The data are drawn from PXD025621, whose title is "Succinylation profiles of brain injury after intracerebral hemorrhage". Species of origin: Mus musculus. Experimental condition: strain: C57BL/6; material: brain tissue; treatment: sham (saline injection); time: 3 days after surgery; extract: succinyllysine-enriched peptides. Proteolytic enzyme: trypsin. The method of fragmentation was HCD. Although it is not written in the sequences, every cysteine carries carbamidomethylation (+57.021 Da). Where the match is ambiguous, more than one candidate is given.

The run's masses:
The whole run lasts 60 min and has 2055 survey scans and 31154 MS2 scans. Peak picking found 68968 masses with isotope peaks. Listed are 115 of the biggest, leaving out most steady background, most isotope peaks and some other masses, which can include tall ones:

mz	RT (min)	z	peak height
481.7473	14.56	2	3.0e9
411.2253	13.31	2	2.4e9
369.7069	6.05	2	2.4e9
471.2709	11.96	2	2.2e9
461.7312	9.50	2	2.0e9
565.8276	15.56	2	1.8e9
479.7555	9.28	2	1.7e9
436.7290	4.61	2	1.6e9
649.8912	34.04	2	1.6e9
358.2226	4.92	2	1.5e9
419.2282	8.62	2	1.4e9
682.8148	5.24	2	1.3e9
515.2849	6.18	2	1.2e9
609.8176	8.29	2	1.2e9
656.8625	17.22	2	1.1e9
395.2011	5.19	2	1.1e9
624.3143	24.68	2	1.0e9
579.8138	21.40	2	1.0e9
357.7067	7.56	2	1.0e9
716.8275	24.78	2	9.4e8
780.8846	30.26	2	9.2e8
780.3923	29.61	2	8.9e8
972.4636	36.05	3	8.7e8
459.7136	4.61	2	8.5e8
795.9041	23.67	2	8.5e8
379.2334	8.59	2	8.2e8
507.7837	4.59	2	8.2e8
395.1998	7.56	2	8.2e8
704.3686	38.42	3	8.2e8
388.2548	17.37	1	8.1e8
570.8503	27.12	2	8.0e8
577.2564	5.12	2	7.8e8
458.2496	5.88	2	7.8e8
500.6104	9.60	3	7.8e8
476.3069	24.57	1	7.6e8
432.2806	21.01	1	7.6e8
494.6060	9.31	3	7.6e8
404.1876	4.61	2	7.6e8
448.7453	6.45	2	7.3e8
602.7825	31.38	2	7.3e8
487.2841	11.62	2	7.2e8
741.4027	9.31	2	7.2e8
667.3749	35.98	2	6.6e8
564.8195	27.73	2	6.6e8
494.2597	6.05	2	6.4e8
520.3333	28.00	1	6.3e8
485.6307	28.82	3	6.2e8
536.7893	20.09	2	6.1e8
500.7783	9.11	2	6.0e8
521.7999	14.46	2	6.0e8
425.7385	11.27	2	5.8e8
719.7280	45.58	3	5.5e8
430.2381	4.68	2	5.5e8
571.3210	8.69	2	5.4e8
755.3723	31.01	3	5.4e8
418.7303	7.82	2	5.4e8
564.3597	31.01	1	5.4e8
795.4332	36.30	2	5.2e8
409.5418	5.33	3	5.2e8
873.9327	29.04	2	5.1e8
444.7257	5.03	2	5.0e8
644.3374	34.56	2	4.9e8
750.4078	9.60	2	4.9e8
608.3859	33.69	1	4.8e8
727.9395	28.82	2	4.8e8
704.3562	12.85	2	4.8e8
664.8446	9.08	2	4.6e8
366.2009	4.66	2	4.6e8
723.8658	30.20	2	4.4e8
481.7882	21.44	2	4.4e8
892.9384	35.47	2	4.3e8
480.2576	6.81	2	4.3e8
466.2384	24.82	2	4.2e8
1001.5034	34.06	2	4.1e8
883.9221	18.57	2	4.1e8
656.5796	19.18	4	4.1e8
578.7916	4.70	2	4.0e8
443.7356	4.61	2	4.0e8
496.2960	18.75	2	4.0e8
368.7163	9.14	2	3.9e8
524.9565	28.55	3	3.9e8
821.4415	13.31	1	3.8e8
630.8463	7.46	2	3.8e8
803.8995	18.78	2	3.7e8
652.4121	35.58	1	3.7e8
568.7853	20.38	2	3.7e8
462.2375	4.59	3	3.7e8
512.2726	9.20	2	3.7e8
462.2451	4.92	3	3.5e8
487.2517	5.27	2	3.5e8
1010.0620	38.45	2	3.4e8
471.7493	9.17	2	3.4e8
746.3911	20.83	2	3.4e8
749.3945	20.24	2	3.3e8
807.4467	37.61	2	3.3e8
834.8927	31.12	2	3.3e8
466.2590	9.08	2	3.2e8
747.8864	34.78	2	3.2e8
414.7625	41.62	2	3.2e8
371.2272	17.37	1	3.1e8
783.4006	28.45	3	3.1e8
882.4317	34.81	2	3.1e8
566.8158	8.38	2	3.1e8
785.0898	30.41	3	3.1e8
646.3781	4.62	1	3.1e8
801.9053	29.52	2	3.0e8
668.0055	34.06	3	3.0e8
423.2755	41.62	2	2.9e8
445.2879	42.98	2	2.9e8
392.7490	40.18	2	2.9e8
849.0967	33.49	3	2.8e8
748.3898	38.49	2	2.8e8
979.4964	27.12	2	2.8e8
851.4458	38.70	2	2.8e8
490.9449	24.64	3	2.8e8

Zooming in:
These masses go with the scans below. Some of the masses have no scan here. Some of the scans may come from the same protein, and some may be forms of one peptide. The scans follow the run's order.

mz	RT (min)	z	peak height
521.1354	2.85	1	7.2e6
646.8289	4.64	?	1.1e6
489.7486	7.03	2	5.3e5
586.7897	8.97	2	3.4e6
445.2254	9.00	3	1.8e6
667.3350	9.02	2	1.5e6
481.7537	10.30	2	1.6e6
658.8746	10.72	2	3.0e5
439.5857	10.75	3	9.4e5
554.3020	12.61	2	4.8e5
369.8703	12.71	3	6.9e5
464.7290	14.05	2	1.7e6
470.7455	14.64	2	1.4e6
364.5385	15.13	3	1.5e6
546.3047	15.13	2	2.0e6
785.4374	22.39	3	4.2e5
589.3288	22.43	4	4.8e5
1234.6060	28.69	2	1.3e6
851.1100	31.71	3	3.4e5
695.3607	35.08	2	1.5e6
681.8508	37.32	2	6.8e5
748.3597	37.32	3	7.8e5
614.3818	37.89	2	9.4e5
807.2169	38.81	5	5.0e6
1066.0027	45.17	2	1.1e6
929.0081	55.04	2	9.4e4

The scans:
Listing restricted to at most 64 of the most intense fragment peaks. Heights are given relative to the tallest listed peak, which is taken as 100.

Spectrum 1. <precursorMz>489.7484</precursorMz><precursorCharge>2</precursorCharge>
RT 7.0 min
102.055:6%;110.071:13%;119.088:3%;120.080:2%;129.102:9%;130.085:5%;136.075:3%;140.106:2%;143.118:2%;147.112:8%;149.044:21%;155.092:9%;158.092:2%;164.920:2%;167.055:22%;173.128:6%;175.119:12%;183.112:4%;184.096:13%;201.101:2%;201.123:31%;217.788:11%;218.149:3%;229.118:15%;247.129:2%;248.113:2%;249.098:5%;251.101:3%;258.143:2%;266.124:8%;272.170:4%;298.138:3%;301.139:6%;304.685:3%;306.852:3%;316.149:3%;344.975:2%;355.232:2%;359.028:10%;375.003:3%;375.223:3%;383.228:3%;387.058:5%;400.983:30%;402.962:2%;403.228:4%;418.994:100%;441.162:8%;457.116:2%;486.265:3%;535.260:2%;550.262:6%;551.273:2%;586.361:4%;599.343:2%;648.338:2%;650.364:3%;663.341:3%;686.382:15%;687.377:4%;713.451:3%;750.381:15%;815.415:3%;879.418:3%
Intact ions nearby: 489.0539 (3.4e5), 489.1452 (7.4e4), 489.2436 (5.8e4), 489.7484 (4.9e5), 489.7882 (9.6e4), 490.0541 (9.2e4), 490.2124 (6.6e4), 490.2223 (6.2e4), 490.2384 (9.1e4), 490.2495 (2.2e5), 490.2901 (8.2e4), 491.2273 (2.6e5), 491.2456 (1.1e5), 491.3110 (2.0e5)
Assigned peaks:
mz,ion
175.119,y1
403.228,y2
550.262,y3
663.341,y4
750.381,y5
879.418,y6
229.118,b2
316.149,b3
158.092,y1-NH3
486.265,y3-CH4SO
686.382,y5-CH4SO
298.138,b3-H2O
201.123,a2
102.055,E immonium
Best candidate: VESIM[Oxidation]K[Succinyl]R [99%]

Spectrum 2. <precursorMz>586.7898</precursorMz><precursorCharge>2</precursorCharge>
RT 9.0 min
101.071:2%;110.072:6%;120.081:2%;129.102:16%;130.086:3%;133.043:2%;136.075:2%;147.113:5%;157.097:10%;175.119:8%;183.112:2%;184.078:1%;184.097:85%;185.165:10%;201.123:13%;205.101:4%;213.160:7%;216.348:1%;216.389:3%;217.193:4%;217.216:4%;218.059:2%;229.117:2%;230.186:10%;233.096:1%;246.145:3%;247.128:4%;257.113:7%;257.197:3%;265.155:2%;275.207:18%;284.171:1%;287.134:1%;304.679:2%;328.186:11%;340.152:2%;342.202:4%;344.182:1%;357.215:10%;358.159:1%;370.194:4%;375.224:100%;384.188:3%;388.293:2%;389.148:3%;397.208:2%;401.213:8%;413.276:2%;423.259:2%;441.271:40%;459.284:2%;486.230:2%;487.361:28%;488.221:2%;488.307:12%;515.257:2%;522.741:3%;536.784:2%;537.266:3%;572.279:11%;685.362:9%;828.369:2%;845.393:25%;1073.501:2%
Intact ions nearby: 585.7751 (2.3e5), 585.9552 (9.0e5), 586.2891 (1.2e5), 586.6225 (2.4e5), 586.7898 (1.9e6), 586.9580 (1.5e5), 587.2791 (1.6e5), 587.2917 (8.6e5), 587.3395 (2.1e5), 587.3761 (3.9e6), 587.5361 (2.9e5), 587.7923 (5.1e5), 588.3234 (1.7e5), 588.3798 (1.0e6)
Assigned peaks:
mz,ion
175.119,y1
401.213,y3
515.257,y4
572.279,y5
685.362,y6
845.393,y7
1073.501,y8
328.186,b2
488.221,b3
287.134,y2-NH3
384.188,y3-NH3
828.369,y7-NH3
133.043,C(cam) immonium
Best candidate: VK[Succinyl]CLGNPER [99%]

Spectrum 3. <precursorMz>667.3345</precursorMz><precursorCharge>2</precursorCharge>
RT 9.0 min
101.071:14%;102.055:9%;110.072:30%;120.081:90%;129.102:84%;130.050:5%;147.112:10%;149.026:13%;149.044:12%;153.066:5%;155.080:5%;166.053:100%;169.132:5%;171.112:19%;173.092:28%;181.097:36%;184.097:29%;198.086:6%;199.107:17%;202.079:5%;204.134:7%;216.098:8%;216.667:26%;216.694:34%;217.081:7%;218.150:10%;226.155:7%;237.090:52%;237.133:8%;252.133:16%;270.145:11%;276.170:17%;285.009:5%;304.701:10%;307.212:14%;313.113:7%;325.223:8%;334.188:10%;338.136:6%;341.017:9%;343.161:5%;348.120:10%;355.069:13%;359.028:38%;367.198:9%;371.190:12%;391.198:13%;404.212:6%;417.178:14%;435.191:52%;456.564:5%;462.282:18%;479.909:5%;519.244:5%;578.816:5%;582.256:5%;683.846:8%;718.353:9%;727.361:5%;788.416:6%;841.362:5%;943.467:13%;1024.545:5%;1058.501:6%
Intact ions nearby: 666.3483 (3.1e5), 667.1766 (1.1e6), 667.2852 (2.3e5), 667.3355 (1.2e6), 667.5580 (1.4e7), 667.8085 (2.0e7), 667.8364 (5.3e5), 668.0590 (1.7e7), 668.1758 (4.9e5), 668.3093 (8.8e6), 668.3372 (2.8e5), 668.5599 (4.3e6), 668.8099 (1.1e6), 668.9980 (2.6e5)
Assigned peaks:
mz,ion
147.112,y1
218.150,y2
404.212,y4
519.244,y5
943.467,y8
1058.501,y9
276.170,b2
391.198,b3
129.102,y1-H2O
102.055,E immonium
120.081,F immonium
Best candidate: FKDPVK[Succinyl]DGEAK [99%]

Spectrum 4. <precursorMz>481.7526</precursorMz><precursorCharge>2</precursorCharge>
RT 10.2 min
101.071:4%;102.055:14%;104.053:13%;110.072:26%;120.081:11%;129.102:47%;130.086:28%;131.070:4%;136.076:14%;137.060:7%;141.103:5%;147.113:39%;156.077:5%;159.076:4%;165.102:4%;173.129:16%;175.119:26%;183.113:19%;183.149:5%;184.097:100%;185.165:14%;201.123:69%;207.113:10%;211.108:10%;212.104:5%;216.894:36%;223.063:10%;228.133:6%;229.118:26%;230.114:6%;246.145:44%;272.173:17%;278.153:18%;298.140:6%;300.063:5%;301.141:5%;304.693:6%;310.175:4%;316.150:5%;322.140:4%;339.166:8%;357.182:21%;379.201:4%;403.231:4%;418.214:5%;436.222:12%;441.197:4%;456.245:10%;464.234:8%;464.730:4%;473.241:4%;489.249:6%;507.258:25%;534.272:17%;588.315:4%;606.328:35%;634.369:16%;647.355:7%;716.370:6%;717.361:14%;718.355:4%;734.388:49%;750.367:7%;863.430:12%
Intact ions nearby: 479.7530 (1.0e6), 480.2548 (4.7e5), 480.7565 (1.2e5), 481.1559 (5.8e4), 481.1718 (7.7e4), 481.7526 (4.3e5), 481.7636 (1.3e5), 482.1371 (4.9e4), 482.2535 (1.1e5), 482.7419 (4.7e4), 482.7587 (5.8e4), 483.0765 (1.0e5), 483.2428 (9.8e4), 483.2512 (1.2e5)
Compared with scan 1, the neutral mass is about 15.99 Da lighter. Shared peaks include that scan's b2, b3, y1 and y2. Moved by the same mass: scan 1's y3 to 534.272, y4 to 647.355, y5 to 734.388, y6 to 863.430.
Assigned peaks:
mz,ion
175.119,y1
403.231,y2
534.272,y3
647.355,y4
734.388,y5
863.430,y6
229.118,b2
316.150,b3
716.370,y5-H2O
717.361,y5-NH3
211.108,b2-H2O
298.140,b3-H2O
201.123,a2
473.241,prec-NH3^2+
102.055,E immonium
104.053,M immonium
Best candidate: VESIMK[Succinyl]R [99%]

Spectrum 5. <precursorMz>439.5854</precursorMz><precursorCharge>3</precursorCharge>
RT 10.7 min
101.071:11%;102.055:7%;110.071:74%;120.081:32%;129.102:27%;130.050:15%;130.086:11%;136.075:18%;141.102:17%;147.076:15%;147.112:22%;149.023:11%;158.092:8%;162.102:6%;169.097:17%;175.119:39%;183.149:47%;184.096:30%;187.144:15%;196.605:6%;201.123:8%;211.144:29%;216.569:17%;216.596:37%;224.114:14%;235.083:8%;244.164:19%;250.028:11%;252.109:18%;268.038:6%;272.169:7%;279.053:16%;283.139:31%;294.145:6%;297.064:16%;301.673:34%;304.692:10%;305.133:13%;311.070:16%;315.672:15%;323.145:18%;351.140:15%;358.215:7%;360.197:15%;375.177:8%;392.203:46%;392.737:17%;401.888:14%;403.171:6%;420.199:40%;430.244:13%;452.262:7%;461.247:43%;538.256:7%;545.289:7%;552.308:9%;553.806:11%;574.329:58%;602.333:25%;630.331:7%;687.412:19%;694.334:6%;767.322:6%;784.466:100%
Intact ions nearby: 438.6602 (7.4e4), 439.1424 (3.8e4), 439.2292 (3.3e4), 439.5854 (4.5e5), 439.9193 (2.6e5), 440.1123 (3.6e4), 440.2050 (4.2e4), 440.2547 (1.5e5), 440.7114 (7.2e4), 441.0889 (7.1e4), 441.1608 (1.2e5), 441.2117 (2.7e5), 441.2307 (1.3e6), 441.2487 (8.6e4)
Assigned peaks:
mz,ion
175.119,y1
360.197,y3
461.247,y4
574.329,y5
687.412,y6
784.466,y7
392.737,y7^2+
553.806,y10^2+
602.333,y11^2+
401.888,y11^3+
211.144,b2
630.331,b6
315.672,b6^2+
158.092,y1-NH3
452.262,y8-H2O^2+
545.289,y10-NH3^2+
183.149,a2
141.102,PA-CO internal
169.097,PA internal
224.114,NH-CO internal
252.109,NH internal
283.139,PAN internal
323.145,ANH internal
420.199,PANH internal
101.071,Q immonium
110.071,H immonium
Best candidate: LPANHPLLTGQR [99%]

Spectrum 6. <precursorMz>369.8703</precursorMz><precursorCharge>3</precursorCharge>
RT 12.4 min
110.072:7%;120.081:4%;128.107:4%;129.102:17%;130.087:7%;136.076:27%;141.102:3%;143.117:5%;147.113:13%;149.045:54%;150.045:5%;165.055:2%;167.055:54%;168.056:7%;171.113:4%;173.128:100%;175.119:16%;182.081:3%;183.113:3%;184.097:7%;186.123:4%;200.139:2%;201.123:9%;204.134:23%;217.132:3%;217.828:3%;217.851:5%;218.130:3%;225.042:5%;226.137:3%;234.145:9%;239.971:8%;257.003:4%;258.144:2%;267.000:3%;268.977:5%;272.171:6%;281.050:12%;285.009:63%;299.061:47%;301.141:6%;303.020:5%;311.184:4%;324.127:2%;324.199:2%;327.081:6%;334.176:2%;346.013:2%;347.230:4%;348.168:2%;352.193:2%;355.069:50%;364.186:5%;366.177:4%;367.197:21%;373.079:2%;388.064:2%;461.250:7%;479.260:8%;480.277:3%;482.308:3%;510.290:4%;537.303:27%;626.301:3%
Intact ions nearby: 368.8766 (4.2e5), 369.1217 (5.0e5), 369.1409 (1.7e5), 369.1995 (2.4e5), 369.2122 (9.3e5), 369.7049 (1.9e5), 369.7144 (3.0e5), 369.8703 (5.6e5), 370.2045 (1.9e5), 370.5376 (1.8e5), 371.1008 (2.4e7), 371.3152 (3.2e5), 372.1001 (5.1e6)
Assigned peaks:
mz,ion
175.119,y1
272.171,y2
482.308,y4
366.177,b2
479.260,b3
626.301,b4
348.168,b2-H2O
461.250,b3-H2O
110.072,H immonium
Best candidate: HK[Succinyl]IM[Oxidation]LPPR [90%]

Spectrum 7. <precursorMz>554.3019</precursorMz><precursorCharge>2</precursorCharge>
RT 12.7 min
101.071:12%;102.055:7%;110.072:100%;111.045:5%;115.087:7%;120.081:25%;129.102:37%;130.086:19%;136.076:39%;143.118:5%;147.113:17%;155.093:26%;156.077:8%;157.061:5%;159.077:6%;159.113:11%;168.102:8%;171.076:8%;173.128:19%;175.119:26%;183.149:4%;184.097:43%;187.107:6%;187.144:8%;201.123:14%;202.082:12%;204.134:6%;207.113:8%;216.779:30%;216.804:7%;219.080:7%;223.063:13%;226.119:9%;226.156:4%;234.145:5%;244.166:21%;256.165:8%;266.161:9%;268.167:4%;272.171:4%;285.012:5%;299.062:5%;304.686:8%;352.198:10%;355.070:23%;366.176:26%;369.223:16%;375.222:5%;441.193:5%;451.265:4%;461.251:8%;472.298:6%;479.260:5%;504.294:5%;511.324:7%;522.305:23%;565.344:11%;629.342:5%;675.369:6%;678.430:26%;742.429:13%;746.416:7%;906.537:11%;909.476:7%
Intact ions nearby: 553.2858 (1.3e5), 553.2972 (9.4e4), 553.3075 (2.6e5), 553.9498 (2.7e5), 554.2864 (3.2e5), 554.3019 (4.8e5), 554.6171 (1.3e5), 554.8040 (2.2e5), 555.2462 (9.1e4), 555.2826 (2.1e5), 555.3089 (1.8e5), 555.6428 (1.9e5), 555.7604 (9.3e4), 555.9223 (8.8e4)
Same neutral mass as scan 6, in a different charge state and at about the same time. The peaks in common include that scan's b2, b3, y1 and y2.
Assigned peaks:
mz,ion
175.119,y1
272.171,y2
369.223,y3
629.342,y5
742.429,y6
366.176,b2
479.260,b3
352.198,y3-NH3
565.344,y5-CH4SO
678.430,y6-CH4SO
906.537,y7-CH4SO
461.251,b3-H2O
451.265,a3
522.305,prec-CH4SO^2+
110.072,H immonium
Best candidate: HK[Succinyl]IM[Oxidation]LPPR [99%]

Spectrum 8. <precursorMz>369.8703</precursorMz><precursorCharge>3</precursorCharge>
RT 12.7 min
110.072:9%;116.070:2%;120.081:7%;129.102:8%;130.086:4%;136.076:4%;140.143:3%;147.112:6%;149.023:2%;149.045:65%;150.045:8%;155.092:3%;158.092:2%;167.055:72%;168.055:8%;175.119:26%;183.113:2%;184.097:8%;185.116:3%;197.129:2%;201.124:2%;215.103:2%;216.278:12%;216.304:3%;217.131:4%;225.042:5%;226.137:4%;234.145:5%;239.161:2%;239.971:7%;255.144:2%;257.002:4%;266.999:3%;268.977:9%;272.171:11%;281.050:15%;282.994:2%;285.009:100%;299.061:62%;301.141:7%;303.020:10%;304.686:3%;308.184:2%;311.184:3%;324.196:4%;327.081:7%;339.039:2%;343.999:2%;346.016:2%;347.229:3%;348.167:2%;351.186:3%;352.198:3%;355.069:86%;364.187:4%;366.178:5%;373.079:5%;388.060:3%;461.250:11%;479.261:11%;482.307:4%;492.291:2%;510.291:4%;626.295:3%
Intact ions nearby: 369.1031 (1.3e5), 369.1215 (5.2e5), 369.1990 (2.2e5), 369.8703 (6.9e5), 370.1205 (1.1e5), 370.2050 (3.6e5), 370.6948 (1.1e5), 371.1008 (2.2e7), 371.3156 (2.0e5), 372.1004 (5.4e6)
The same precursor as scan 6 and at about the same time. The peaks in common include scan 6's b2, b3, b4, y1, y2 and y4.
Assigned peaks:
mz,ion
175.119,y1
272.171,y2
185.116,y3^2+
482.307,y4
366.178,b2
479.261,b3
626.295,b4
158.092,y1-NH3
255.144,y2-NH3
352.198,y3-NH3
348.167,b2-H2O
461.250,b3-H2O
110.072,H immonium
Best candidate: HK[Succinyl]IM[Oxidation]LPPR [90%]

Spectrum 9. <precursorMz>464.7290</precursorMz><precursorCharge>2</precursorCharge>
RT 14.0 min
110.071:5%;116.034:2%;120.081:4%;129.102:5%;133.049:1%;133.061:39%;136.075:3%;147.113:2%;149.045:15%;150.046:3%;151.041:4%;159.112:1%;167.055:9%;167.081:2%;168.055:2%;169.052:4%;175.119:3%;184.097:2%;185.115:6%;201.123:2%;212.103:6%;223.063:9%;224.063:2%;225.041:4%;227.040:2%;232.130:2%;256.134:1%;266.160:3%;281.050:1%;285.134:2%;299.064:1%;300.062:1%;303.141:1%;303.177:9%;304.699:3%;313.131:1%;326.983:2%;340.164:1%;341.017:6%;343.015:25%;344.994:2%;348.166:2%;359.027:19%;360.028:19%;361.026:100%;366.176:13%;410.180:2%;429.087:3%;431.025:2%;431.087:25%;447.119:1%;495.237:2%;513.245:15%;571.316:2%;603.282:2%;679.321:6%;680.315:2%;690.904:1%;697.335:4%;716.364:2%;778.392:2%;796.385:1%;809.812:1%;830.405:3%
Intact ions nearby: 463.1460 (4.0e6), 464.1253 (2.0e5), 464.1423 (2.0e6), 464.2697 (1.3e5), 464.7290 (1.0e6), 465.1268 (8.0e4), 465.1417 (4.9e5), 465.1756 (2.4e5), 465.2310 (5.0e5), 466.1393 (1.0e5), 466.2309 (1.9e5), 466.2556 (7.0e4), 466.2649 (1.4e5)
Assigned peaks:
mz,ion
133.061,y1
232.130,y2
366.176,b2
513.245,b3
697.335,b5
796.385,b6
116.034,y1-NH3
348.166,b2-H2O
495.237,b3-H2O
679.321,b5-H2O
680.315,b5-NH3
340.164,b5-H2O^2+
778.392,b6-H2O
201.123,a1
110.071,H immonium
120.081,F immonium
Best candidate: K[Succinyl]HFPSVN [90%]

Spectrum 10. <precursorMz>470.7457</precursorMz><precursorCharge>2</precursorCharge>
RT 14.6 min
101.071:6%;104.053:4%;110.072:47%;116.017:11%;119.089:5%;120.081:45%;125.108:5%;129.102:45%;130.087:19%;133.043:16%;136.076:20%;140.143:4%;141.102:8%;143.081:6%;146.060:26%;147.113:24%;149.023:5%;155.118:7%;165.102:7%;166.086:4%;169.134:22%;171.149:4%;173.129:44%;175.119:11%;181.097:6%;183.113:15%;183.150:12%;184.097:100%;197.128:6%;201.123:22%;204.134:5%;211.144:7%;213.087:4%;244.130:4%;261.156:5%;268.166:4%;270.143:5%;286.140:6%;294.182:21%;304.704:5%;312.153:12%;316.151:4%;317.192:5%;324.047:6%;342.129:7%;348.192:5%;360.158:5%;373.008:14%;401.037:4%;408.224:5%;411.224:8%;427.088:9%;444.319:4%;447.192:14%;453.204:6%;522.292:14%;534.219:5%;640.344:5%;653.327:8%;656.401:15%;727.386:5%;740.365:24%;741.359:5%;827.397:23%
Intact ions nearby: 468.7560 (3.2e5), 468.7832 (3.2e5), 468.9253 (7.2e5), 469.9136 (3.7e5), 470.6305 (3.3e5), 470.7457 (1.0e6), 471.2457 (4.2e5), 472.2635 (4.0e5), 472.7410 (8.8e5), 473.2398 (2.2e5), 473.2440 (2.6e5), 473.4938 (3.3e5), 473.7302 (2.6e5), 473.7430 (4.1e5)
Assigned peaks:
mz,ion
147.113,y1
294.182,y2
522.292,y3
653.327,y4
740.365,y5
827.397,y6
201.123,b2
129.102,y1-H2O
130.087,y1-NH3
183.113,b2-H2O
270.143,b3-H2O
173.129,a2
447.192,SMK[Succinyl] internal
534.219,SSMK[Succinyl] internal
104.053,M immonium
120.081,F immonium
Best candidate: LSSMK[Succinyl]FK [99%]

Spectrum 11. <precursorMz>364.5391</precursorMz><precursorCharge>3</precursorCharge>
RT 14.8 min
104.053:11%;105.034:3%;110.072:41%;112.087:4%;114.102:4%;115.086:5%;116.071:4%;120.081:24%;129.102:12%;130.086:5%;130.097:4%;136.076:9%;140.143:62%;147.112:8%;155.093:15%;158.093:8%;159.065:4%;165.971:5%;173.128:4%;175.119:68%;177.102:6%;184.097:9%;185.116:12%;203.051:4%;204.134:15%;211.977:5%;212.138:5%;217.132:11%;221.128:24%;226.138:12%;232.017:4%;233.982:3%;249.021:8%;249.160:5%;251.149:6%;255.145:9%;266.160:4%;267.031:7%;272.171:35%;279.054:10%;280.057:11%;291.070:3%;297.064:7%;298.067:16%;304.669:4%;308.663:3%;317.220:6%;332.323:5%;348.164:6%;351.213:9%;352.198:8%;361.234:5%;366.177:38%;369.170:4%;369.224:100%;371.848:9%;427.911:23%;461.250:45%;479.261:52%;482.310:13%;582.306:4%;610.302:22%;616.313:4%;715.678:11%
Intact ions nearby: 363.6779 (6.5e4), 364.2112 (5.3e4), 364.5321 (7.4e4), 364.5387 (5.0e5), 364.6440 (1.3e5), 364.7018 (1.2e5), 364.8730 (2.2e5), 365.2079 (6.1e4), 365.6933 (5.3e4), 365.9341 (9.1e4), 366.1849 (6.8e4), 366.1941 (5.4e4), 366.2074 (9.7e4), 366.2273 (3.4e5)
Against scan 6, this peptide measures about 15.99 Da lighter. The peaks in common include scan 6's b2, b3, y1, y2 and y4. Shifted by that mass: scan 6's b4 to 610.302.
Assigned peaks:
mz,ion
175.119,y1
272.171,y2
369.224,y3
185.116,y3^2+
482.310,y4
366.177,b2
479.261,b3
610.302,b4
158.093,y1-NH3
255.145,y2-NH3
351.213,y3-H2O
352.198,y3-NH3
348.164,b2-H2O
461.250,b3-H2O
582.306,a4
104.053,M immonium
110.072,H immonium
112.087,R-NH3 immonium
Best candidate: HK[Succinyl]IMLPPR [99%]

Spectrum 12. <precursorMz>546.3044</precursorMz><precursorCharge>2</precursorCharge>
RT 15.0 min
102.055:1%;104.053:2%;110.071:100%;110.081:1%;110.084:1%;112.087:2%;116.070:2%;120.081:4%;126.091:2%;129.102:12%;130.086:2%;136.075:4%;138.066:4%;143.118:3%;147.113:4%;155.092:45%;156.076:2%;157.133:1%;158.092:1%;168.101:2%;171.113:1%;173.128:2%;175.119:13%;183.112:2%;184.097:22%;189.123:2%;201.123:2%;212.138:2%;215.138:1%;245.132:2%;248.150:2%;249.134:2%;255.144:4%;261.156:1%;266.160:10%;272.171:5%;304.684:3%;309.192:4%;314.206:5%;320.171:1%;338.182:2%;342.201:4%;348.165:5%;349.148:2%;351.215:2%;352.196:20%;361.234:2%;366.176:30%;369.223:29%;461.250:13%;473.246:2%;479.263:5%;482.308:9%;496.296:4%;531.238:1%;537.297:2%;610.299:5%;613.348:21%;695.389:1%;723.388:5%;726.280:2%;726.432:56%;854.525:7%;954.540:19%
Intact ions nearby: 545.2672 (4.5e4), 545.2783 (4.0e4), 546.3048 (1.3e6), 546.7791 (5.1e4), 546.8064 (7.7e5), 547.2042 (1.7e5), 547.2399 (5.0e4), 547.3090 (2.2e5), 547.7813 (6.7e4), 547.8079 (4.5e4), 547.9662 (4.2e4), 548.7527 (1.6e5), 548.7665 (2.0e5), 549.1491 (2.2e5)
The same neutral mass as scan 11, in a different charge state and at about the same time. Shared peaks include scan 11's b2, b3, b4, y1, y2, y3 and y4.
Assigned peaks:
mz,ion
175.119,y1
272.171,y2
369.223,y3
482.308,y4
613.348,y5
726.432,y6
954.540,y7
366.176,b2
479.263,b3
610.299,b4
723.388,b5
158.092,y1-NH3
255.144,y2-NH3
351.215,y3-H2O
352.196,y3-NH3
348.165,b2-H2O
349.148,b2-NH3
461.250,b3-H2O
338.182,a2
695.389,a5
537.297,prec-H2O^2+
245.132,IM internal
314.206,K[Succinyl]I-CO internal
342.201,K[Succinyl]I internal
473.246,K[Succinyl]IM internal
104.053,M immonium
110.071,H immonium
112.087,R-NH3 immonium
Best candidate: HK[Succinyl]IMLPPR [99%]

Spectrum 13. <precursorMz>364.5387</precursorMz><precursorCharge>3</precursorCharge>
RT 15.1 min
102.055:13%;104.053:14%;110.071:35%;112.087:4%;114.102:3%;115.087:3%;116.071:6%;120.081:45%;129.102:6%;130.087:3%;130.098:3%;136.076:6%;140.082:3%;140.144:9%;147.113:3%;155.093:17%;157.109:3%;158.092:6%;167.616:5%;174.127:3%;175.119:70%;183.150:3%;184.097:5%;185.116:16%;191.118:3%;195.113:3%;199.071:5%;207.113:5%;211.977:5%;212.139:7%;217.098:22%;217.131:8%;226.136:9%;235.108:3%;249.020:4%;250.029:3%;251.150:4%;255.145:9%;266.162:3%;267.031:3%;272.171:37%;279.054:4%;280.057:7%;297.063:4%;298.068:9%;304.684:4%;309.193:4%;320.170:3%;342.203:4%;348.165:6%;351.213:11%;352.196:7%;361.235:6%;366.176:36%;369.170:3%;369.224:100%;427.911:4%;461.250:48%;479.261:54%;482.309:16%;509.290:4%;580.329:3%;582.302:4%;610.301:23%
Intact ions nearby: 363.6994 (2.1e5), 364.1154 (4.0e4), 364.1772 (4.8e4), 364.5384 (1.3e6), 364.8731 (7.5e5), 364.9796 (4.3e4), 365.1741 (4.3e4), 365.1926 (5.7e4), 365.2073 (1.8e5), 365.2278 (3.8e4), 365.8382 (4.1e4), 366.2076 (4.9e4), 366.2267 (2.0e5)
The same neutral mass as scan 12, at another charge and at about the same time. Recurring here: that scan's b2, b3, b4, y1, y2, y3 and y4.
Assigned peaks:
mz,ion
175.119,y1
272.171,y2
369.224,y3
185.116,y3^2+
482.309,y4
366.176,b2
479.261,b3
610.301,b4
157.109,y1-H2O
158.092,y1-NH3
255.145,y2-NH3
351.213,y3-H2O
352.196,y3-NH3
348.165,b2-H2O
461.250,b3-H2O
582.302,a4
195.113,PP internal
342.203,K[Succinyl]I internal
104.053,M immonium
110.071,H immonium
112.087,R-NH3 immonium
Best candidate: HK[Succinyl]IMLPPR [99%]

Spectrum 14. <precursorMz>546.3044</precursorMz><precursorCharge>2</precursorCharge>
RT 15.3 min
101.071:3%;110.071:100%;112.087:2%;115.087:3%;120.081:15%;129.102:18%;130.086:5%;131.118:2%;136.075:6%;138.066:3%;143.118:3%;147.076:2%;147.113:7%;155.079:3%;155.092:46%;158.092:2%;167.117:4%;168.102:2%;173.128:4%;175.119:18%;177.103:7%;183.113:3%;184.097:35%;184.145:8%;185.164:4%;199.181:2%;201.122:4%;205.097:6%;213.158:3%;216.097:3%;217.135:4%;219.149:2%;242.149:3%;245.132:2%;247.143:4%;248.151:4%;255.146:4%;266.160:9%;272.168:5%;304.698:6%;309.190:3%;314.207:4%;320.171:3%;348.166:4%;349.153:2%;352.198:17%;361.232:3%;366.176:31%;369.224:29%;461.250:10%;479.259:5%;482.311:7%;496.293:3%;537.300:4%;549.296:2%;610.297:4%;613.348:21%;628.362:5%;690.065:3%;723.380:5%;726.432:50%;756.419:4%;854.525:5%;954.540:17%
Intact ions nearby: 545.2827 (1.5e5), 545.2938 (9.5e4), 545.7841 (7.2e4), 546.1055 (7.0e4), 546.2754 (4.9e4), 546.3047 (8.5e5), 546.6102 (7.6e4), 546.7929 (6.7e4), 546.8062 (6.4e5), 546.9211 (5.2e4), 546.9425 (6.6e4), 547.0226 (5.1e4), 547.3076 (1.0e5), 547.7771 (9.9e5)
The same precursor as scan 12 and at about the same time. Shared peaks include scan 12's b5, y1, y2, y3, y4, y5, y6 and y7.
Assigned peaks:
mz,ion
175.119,y1
272.168,y2
369.224,y3
482.311,y4
613.348,y5
726.432,y6
954.540,y7
366.176,b2
479.259,b3
610.297,b4
723.380,b5
158.092,y1-NH3
255.146,y2-NH3
352.198,y3-NH3
348.166,b2-H2O
349.153,b2-NH3
461.250,b3-H2O
537.300,prec-H2O^2+
217.135,IM-CO internal
245.132,IM internal
110.071,H immonium
112.087,R-NH3 immonium
Best candidate: HK[Succinyl]IMLPPR [99%]

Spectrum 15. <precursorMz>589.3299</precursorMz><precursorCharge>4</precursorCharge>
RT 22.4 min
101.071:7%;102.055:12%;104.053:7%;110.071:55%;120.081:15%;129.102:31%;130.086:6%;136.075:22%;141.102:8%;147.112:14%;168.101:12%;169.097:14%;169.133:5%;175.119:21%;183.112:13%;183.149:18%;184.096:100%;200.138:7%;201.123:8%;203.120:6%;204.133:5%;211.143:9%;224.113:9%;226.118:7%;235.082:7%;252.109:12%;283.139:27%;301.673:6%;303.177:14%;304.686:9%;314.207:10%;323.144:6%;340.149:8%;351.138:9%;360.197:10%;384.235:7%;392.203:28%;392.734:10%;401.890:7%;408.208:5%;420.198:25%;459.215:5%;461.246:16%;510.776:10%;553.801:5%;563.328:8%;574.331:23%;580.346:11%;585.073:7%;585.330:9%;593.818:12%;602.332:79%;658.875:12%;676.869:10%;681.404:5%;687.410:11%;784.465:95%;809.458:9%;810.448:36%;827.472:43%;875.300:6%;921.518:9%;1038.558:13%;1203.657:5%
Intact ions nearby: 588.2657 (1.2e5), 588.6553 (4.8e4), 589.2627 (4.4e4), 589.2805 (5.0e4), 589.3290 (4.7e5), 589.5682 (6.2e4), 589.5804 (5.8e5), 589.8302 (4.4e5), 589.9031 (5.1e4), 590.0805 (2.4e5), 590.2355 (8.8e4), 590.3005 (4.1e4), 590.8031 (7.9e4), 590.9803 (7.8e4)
Relative to scan 5, the neutral mass is about 1037.56 Da heavier. Shared peaks include that scan's y4, y5, y6, y7, y7^2+, y10^2+, y11^2+ and y11^3+.
Assigned peaks:
mz,ion
175.119,y1
303.177,y2
360.197,y3
461.246,y4
574.331,y5
687.410,y6
784.465,y7
392.734,y7^2+
921.518,y8
553.801,y10^2+
1203.657,y11
602.332,y11^2+
401.890,y11^3+
658.875,y12^2+
384.235,b3
681.404,b6
810.448,b7
1038.558,b8
593.818,y11-NH3^2+
563.328,b5-NH3
510.776,b8-H2O^2+
101.071,a1
200.138,a2
585.073,prec-NH3^4+
141.102,PA-CO internal
169.097,PA internal
183.112,VT-H2O internal
183.149,LP-CO internal
201.123,VT internal
211.143,LP internal
224.113,NH-CO internal
252.109,NH internal
283.139,PAN internal
323.144,ANH internal
420.198,PANH internal
102.055,E immonium
110.071,H immonium
Best candidate: QVRPVTEK[Succinyl]LPANHPLLTGQR [99%]

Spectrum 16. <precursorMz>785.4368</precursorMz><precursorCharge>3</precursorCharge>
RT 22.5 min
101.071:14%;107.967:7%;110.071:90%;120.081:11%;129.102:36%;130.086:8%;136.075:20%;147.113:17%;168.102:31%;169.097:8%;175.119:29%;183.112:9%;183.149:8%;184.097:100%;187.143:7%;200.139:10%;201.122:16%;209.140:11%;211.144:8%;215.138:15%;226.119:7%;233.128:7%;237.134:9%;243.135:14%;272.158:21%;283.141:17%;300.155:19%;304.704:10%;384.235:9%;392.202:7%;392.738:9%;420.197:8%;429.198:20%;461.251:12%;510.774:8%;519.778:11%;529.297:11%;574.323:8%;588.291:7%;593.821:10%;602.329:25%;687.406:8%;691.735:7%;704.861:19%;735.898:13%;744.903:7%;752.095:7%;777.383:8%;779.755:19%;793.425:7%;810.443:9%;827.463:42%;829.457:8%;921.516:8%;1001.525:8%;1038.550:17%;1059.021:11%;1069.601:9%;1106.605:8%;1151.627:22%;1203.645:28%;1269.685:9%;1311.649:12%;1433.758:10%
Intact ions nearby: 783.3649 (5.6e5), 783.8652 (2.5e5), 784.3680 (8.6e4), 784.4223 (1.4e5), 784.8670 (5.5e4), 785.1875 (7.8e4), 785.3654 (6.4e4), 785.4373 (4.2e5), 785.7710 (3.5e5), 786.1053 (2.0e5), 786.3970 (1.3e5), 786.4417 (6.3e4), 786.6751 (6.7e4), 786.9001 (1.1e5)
Same neutral mass as scan 15, at another charge and at about the same time. The peaks in common include that scan's y1, y4, y5, y6, y7^2+, y8, y11 and y11^2+.
Assigned peaks:
mz,ion
175.119,y1
461.251,y4
574.323,y5
687.406,y6
392.738,y7^2+
921.516,y8
1106.605,y10
1203.645,y11
602.329,y11^2+
384.235,b3
810.443,b7
1038.550,b8
519.778,b8^2+
1151.627,b9
1433.758,b12
593.821,y11-NH3^2+
793.425,b7-NH3
510.774,b8-H2O^2+
101.071,a1
200.139,a2
779.755,prec-NH3^3+
272.158,LTG internal
420.197,PANH internal
110.071,H immonium
Best candidate: QVRPVTEK[Succinyl]LPANHPLLTGQR [99%]

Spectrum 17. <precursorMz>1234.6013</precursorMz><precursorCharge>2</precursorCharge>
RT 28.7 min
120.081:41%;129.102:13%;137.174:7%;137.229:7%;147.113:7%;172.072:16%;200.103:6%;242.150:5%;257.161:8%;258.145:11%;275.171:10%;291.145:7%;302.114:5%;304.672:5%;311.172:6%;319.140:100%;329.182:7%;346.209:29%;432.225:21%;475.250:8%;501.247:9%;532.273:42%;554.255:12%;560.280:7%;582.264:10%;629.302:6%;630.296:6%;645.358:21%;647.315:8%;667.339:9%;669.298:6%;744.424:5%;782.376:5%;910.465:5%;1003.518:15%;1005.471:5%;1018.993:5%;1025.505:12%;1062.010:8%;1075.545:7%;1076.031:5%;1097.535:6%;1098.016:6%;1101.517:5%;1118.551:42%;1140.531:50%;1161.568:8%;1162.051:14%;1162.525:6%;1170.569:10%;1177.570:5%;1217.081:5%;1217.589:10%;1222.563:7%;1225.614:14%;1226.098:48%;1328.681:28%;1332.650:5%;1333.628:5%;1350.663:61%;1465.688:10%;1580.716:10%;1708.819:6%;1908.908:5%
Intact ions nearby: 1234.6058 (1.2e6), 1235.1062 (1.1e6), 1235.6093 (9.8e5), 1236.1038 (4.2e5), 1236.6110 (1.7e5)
Assigned peaks: no ion series assigned
Best candidate: no peptide assigned

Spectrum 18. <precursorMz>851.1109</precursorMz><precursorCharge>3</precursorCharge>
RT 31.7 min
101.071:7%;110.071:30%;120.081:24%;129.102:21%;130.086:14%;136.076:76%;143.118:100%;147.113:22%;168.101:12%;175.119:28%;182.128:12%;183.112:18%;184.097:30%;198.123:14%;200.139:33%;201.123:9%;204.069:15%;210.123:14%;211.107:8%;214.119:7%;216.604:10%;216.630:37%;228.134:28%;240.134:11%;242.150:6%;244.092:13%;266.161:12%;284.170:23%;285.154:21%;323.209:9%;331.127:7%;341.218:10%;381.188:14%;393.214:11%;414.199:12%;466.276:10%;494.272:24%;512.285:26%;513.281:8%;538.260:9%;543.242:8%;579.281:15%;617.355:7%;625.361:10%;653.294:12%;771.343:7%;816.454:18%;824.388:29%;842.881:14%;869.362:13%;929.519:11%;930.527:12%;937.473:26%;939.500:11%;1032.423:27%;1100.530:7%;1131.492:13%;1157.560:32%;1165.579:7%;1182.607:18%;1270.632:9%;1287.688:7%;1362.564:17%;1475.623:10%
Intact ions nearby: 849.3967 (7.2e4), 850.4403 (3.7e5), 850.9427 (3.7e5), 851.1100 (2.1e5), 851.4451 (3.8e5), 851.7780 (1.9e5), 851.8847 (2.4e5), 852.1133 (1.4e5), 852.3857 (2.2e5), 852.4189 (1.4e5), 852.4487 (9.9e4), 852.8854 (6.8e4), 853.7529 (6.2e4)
Assigned peaks:
mz,ion
147.113,y1
284.170,y2
512.285,y3
625.361,y4
1182.607,y9
381.188,b4
494.272,b5
824.388,b9
937.473,b10
1100.530,b11
1157.560,b12
579.281,b12^2+
1270.632,b13
130.086,y1-NH3
266.161,y2-H2O
1165.579,y9-NH3
129.102,a2
466.276,a5
331.127,ENS internal
110.071,H immonium
136.076,Y immonium
Best candidate: VGSHITGGDIYGIVNENSLIK[Succinyl]HK [99%]

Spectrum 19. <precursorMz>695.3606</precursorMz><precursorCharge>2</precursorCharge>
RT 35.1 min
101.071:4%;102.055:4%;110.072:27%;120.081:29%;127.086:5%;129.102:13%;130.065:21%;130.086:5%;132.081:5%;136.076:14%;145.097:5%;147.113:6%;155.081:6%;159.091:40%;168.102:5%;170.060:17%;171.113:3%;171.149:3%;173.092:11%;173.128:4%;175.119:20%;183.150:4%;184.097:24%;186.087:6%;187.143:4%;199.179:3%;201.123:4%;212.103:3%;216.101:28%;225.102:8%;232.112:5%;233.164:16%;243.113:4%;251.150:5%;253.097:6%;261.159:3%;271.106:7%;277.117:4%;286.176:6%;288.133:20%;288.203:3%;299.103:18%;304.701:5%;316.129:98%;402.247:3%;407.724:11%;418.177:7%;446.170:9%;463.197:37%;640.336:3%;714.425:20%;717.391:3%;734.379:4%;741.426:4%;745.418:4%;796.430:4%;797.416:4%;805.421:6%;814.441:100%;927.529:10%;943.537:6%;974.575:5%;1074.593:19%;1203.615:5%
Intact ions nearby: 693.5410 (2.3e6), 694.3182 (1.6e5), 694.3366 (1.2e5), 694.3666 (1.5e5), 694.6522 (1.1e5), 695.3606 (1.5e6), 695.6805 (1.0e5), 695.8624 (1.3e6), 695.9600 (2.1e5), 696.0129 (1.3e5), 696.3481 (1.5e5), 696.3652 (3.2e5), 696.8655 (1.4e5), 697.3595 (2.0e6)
Assigned peaks:
mz,ion
175.119,y1
288.203,y2
402.247,y3
717.391,y5
814.441,y6
407.724,y6^2+
927.529,y7
1074.593,y8
316.129,b2
463.197,b3
796.430,y6-H2O
797.416,y6-NH3
288.133,a2
233.164,FI-CO internal
261.159,FI internal
277.117,EF internal
102.055,E immonium
120.081,F immonium
159.091,W immonium
Best candidate: WEFIPSK[Succinyl]NLR [99%]

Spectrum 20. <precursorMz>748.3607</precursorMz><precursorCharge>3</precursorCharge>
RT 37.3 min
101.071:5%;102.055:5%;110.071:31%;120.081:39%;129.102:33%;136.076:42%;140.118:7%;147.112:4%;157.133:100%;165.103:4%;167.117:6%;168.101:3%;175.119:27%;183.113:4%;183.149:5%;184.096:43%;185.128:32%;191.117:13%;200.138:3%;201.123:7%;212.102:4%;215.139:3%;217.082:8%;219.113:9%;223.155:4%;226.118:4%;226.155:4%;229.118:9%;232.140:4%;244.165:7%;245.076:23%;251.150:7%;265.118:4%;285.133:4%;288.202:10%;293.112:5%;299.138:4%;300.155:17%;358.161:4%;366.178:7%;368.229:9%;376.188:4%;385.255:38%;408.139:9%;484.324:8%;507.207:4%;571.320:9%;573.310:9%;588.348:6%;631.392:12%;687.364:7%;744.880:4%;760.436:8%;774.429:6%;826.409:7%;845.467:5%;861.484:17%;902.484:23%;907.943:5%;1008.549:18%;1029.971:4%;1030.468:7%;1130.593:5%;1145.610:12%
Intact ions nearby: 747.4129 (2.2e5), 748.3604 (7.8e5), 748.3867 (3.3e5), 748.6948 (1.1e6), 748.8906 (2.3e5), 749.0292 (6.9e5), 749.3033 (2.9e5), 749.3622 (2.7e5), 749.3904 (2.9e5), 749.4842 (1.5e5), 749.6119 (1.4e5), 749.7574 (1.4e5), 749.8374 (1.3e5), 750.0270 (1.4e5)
Assigned peaks:
mz,ion
175.119,y1
288.202,y2
385.255,y3
484.324,y4
631.392,y5
760.436,y6
861.484,y7
1008.549,y8
1145.610,y9
573.310,y9^2+
687.364,y10^2+
744.880,y11^2+
826.409,y12^2+
907.943,y13^2+
1029.971,y15^2+
185.128,b2
300.155,b3
368.229,y3-NH3
167.117,b2-H2O
157.133,a2
201.123,LD-CO internal
217.082,DE-CO internal
229.118,LD internal
245.076,DE internal
265.118,EY-CO internal
285.133,HF internal
293.112,EY internal
358.161,LDE internal
366.178,K[Succinyl]H internal
376.188,EFV internal
408.139,DEY internal
507.207,YDK[Succinyl] internal
102.055,E immonium
110.071,H immonium
120.081,F immonium
136.076,Y immonium
1030.468,y15^2+ isotope
Best candidate: ALDEYYDK[Succinyl]HFTEFVPLR [99%]

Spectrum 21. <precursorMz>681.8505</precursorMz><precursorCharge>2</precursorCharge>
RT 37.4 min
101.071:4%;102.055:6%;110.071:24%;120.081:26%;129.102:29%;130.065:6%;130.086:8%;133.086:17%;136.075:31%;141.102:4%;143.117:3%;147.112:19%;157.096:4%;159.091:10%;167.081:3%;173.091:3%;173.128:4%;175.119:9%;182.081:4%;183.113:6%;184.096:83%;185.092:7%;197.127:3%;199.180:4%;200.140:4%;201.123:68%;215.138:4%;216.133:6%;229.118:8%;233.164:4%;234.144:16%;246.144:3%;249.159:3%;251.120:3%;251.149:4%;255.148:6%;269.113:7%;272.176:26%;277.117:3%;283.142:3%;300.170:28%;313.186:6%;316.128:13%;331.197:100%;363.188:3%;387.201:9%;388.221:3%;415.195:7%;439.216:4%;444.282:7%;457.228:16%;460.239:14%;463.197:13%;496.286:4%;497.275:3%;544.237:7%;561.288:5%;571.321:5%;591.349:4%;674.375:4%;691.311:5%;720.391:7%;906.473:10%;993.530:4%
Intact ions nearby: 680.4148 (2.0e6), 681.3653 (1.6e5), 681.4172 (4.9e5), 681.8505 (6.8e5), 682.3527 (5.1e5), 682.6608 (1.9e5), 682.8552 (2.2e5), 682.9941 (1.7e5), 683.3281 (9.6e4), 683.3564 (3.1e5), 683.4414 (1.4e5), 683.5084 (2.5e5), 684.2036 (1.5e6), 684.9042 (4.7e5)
Assigned peaks:
mz,ion
147.112,y1
234.144,y2
331.197,y3
444.282,y4
591.349,y5
720.391,y6
906.473,y7
229.118,b2
457.228,b3
129.102,y1-H2O
130.086,y1-NH3
216.133,y2-H2O
313.186,y3-H2O
439.216,b3-H2O
201.123,a2
157.096,PS-CO internal
167.081,PS-H2O internal
185.092,PS internal
277.117,EF internal
316.128,WE internal
387.201,K[Succinyl]W-CO internal
415.195,K[Succinyl]W internal
463.197,WEF internal
544.237,K[Succinyl]WE internal
691.311,K[Succinyl]WEF internal
102.055,E immonium
120.081,F immonium
159.091,W immonium
Best candidate: DIK[Succinyl]WEFIPSK [99%]
Probable co-eluting peptide: REPLPSLEAVYLITPSEK, 3+, precursor 681.38. Ions: y3 363.188, y4 460.239, b4 496.286, y5 561.288, y6 674.375, b9 993.530

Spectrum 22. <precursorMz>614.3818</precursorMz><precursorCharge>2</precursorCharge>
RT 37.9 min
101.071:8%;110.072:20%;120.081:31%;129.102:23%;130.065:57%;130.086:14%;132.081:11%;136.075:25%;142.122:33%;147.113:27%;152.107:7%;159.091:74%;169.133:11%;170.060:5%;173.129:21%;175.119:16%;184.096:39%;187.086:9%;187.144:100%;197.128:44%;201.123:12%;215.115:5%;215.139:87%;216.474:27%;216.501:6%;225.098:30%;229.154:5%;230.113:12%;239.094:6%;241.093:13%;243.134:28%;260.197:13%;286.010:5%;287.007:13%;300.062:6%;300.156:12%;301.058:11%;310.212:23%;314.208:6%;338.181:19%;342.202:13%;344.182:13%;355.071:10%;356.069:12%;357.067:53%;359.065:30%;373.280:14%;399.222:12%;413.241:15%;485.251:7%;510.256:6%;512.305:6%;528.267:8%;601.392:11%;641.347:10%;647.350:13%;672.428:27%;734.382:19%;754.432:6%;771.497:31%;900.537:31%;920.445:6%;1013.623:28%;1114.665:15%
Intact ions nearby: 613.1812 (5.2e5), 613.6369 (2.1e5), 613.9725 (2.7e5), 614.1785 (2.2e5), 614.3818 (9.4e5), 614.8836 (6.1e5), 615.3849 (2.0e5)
Assigned peaks:
mz,ion
147.113,y1
260.197,y2
373.280,y3
601.392,y4
672.428,y5
771.497,y6
900.537,y7
1013.623,y8
1114.665,y9
215.139,b2
129.102,y1-H2O
130.086,y1-NH3
197.128,b2-H2O
310.212,b3-H2O
187.144,a2
300.156,EVA internal
342.202,LEV internal
344.182,TLE internal
399.222,VAK[Succinyl] internal
413.241,AK[Succinyl]L internal
512.305,VAK[Succinyl]L internal
528.267,EVAK[Succinyl] internal
Best candidate: ITLEVAK[Succinyl]LIK [99%]

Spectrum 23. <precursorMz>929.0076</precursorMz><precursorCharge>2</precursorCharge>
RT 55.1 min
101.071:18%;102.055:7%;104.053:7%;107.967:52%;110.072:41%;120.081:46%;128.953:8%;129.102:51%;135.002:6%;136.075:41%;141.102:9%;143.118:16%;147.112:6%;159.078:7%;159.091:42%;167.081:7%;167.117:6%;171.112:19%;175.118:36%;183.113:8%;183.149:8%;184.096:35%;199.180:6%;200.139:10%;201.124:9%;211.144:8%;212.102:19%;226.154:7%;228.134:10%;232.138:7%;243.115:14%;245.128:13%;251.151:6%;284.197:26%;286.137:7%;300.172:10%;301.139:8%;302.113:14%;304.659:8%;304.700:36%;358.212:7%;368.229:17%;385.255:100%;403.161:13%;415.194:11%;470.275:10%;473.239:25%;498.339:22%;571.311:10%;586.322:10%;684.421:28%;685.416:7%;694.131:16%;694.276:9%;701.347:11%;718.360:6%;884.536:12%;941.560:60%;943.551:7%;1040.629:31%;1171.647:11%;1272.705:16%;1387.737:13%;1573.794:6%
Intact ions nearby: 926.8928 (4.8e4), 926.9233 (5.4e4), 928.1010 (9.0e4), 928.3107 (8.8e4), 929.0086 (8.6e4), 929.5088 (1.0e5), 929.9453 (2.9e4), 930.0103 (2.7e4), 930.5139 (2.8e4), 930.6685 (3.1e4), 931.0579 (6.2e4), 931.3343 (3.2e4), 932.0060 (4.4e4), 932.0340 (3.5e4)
Assigned peaks:
mz,ion
175.118,y1
385.255,y3
498.339,y4
684.421,y5
884.536,y7
941.560,y8
1040.629,y9
1171.647,y10
1272.705,y11
1387.737,y12
1573.794,y13
171.112,b2
284.197,b3
470.275,b4
368.229,y3-NH3
143.118,a2
183.113,TV-H2O internal
183.149,IP-CO internal
201.124,TV internal
211.144,IP internal
300.172,IW internal
302.113,WD internal
403.161,WDT internal
415.194,IWD internal
104.053,M immonium
159.091,W immonium
Best candidate: GLIWDTMVGTVWIPLR [99%]

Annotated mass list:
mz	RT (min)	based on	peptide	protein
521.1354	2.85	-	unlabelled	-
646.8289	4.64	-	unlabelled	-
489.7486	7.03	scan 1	VESIM[Oxidation]K[Succinyl]R	Atp6v1a
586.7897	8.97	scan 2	VK[Succinyl]CLGNPER	Atp6v1a
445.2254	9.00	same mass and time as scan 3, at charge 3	FKDPVK[Succinyl]DGEAK	Atp6v1a
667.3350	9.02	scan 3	FKDPVK[Succinyl]DGEAK	Atp6v1a
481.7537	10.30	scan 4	VESIMK[Succinyl]R	Atp6v1a
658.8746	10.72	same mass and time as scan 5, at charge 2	LPANHPLLTGQR	Atp6v1a
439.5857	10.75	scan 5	LPANHPLLTGQR	Atp6v1a
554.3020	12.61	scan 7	HK[Succinyl]IM[Oxidation]LPPR	Atp6v1a
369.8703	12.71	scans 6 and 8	HK[Succinyl]IM[Oxidation]LPPR	Atp6v1a
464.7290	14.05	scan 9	K[Succinyl]HFPSVN	Atp6v1a
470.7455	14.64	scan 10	LSSMK[Succinyl]FK	Atp6v1a
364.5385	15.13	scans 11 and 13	HK[Succinyl]IMLPPR	Atp6v1a
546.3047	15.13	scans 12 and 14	HK[Succinyl]IMLPPR	Atp6v1a
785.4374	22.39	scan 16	QVRPVTEK[Succinyl]LPANHPLLTGQR	Atp6v1a
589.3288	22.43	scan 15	QVRPVTEK[Succinyl]LPANHPLLTGQR	Atp6v1a
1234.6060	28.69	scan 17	unlabelled	-
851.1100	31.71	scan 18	VGSHITGGDIYGIVNENSLIK[Succinyl]HK	Atp6v1a
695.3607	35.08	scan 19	WEFIPSK[Succinyl]NLR	Atp6v1a
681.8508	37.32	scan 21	DIK[Succinyl]WEFIPSK	Atp6v1a
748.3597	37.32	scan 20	ALDEYYDK[Succinyl]HFTEFVPLR	Atp6v1a
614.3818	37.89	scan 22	ITLEVAK[Succinyl]LIK	Atp6v1a
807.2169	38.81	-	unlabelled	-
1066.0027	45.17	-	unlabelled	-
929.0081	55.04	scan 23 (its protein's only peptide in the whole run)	GLIWDTMVGTVWIPLR	Unc13a (rests on one peptide)

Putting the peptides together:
- Scans 1, 2, 3, 4, 5, 6, 7, 8, 9, 10, 11, 12, 13, 14, 15, 16, 18, 19, 20, 21 and 22: 13 peptides of V-type proton ATPase catalytic subunit A (Atp6v1a, P50516). These scans cover residues 130-171, 213-232, 302-308, 392-400, 443-449, 460-476, 507-516 and 581-596 of its 617 residues.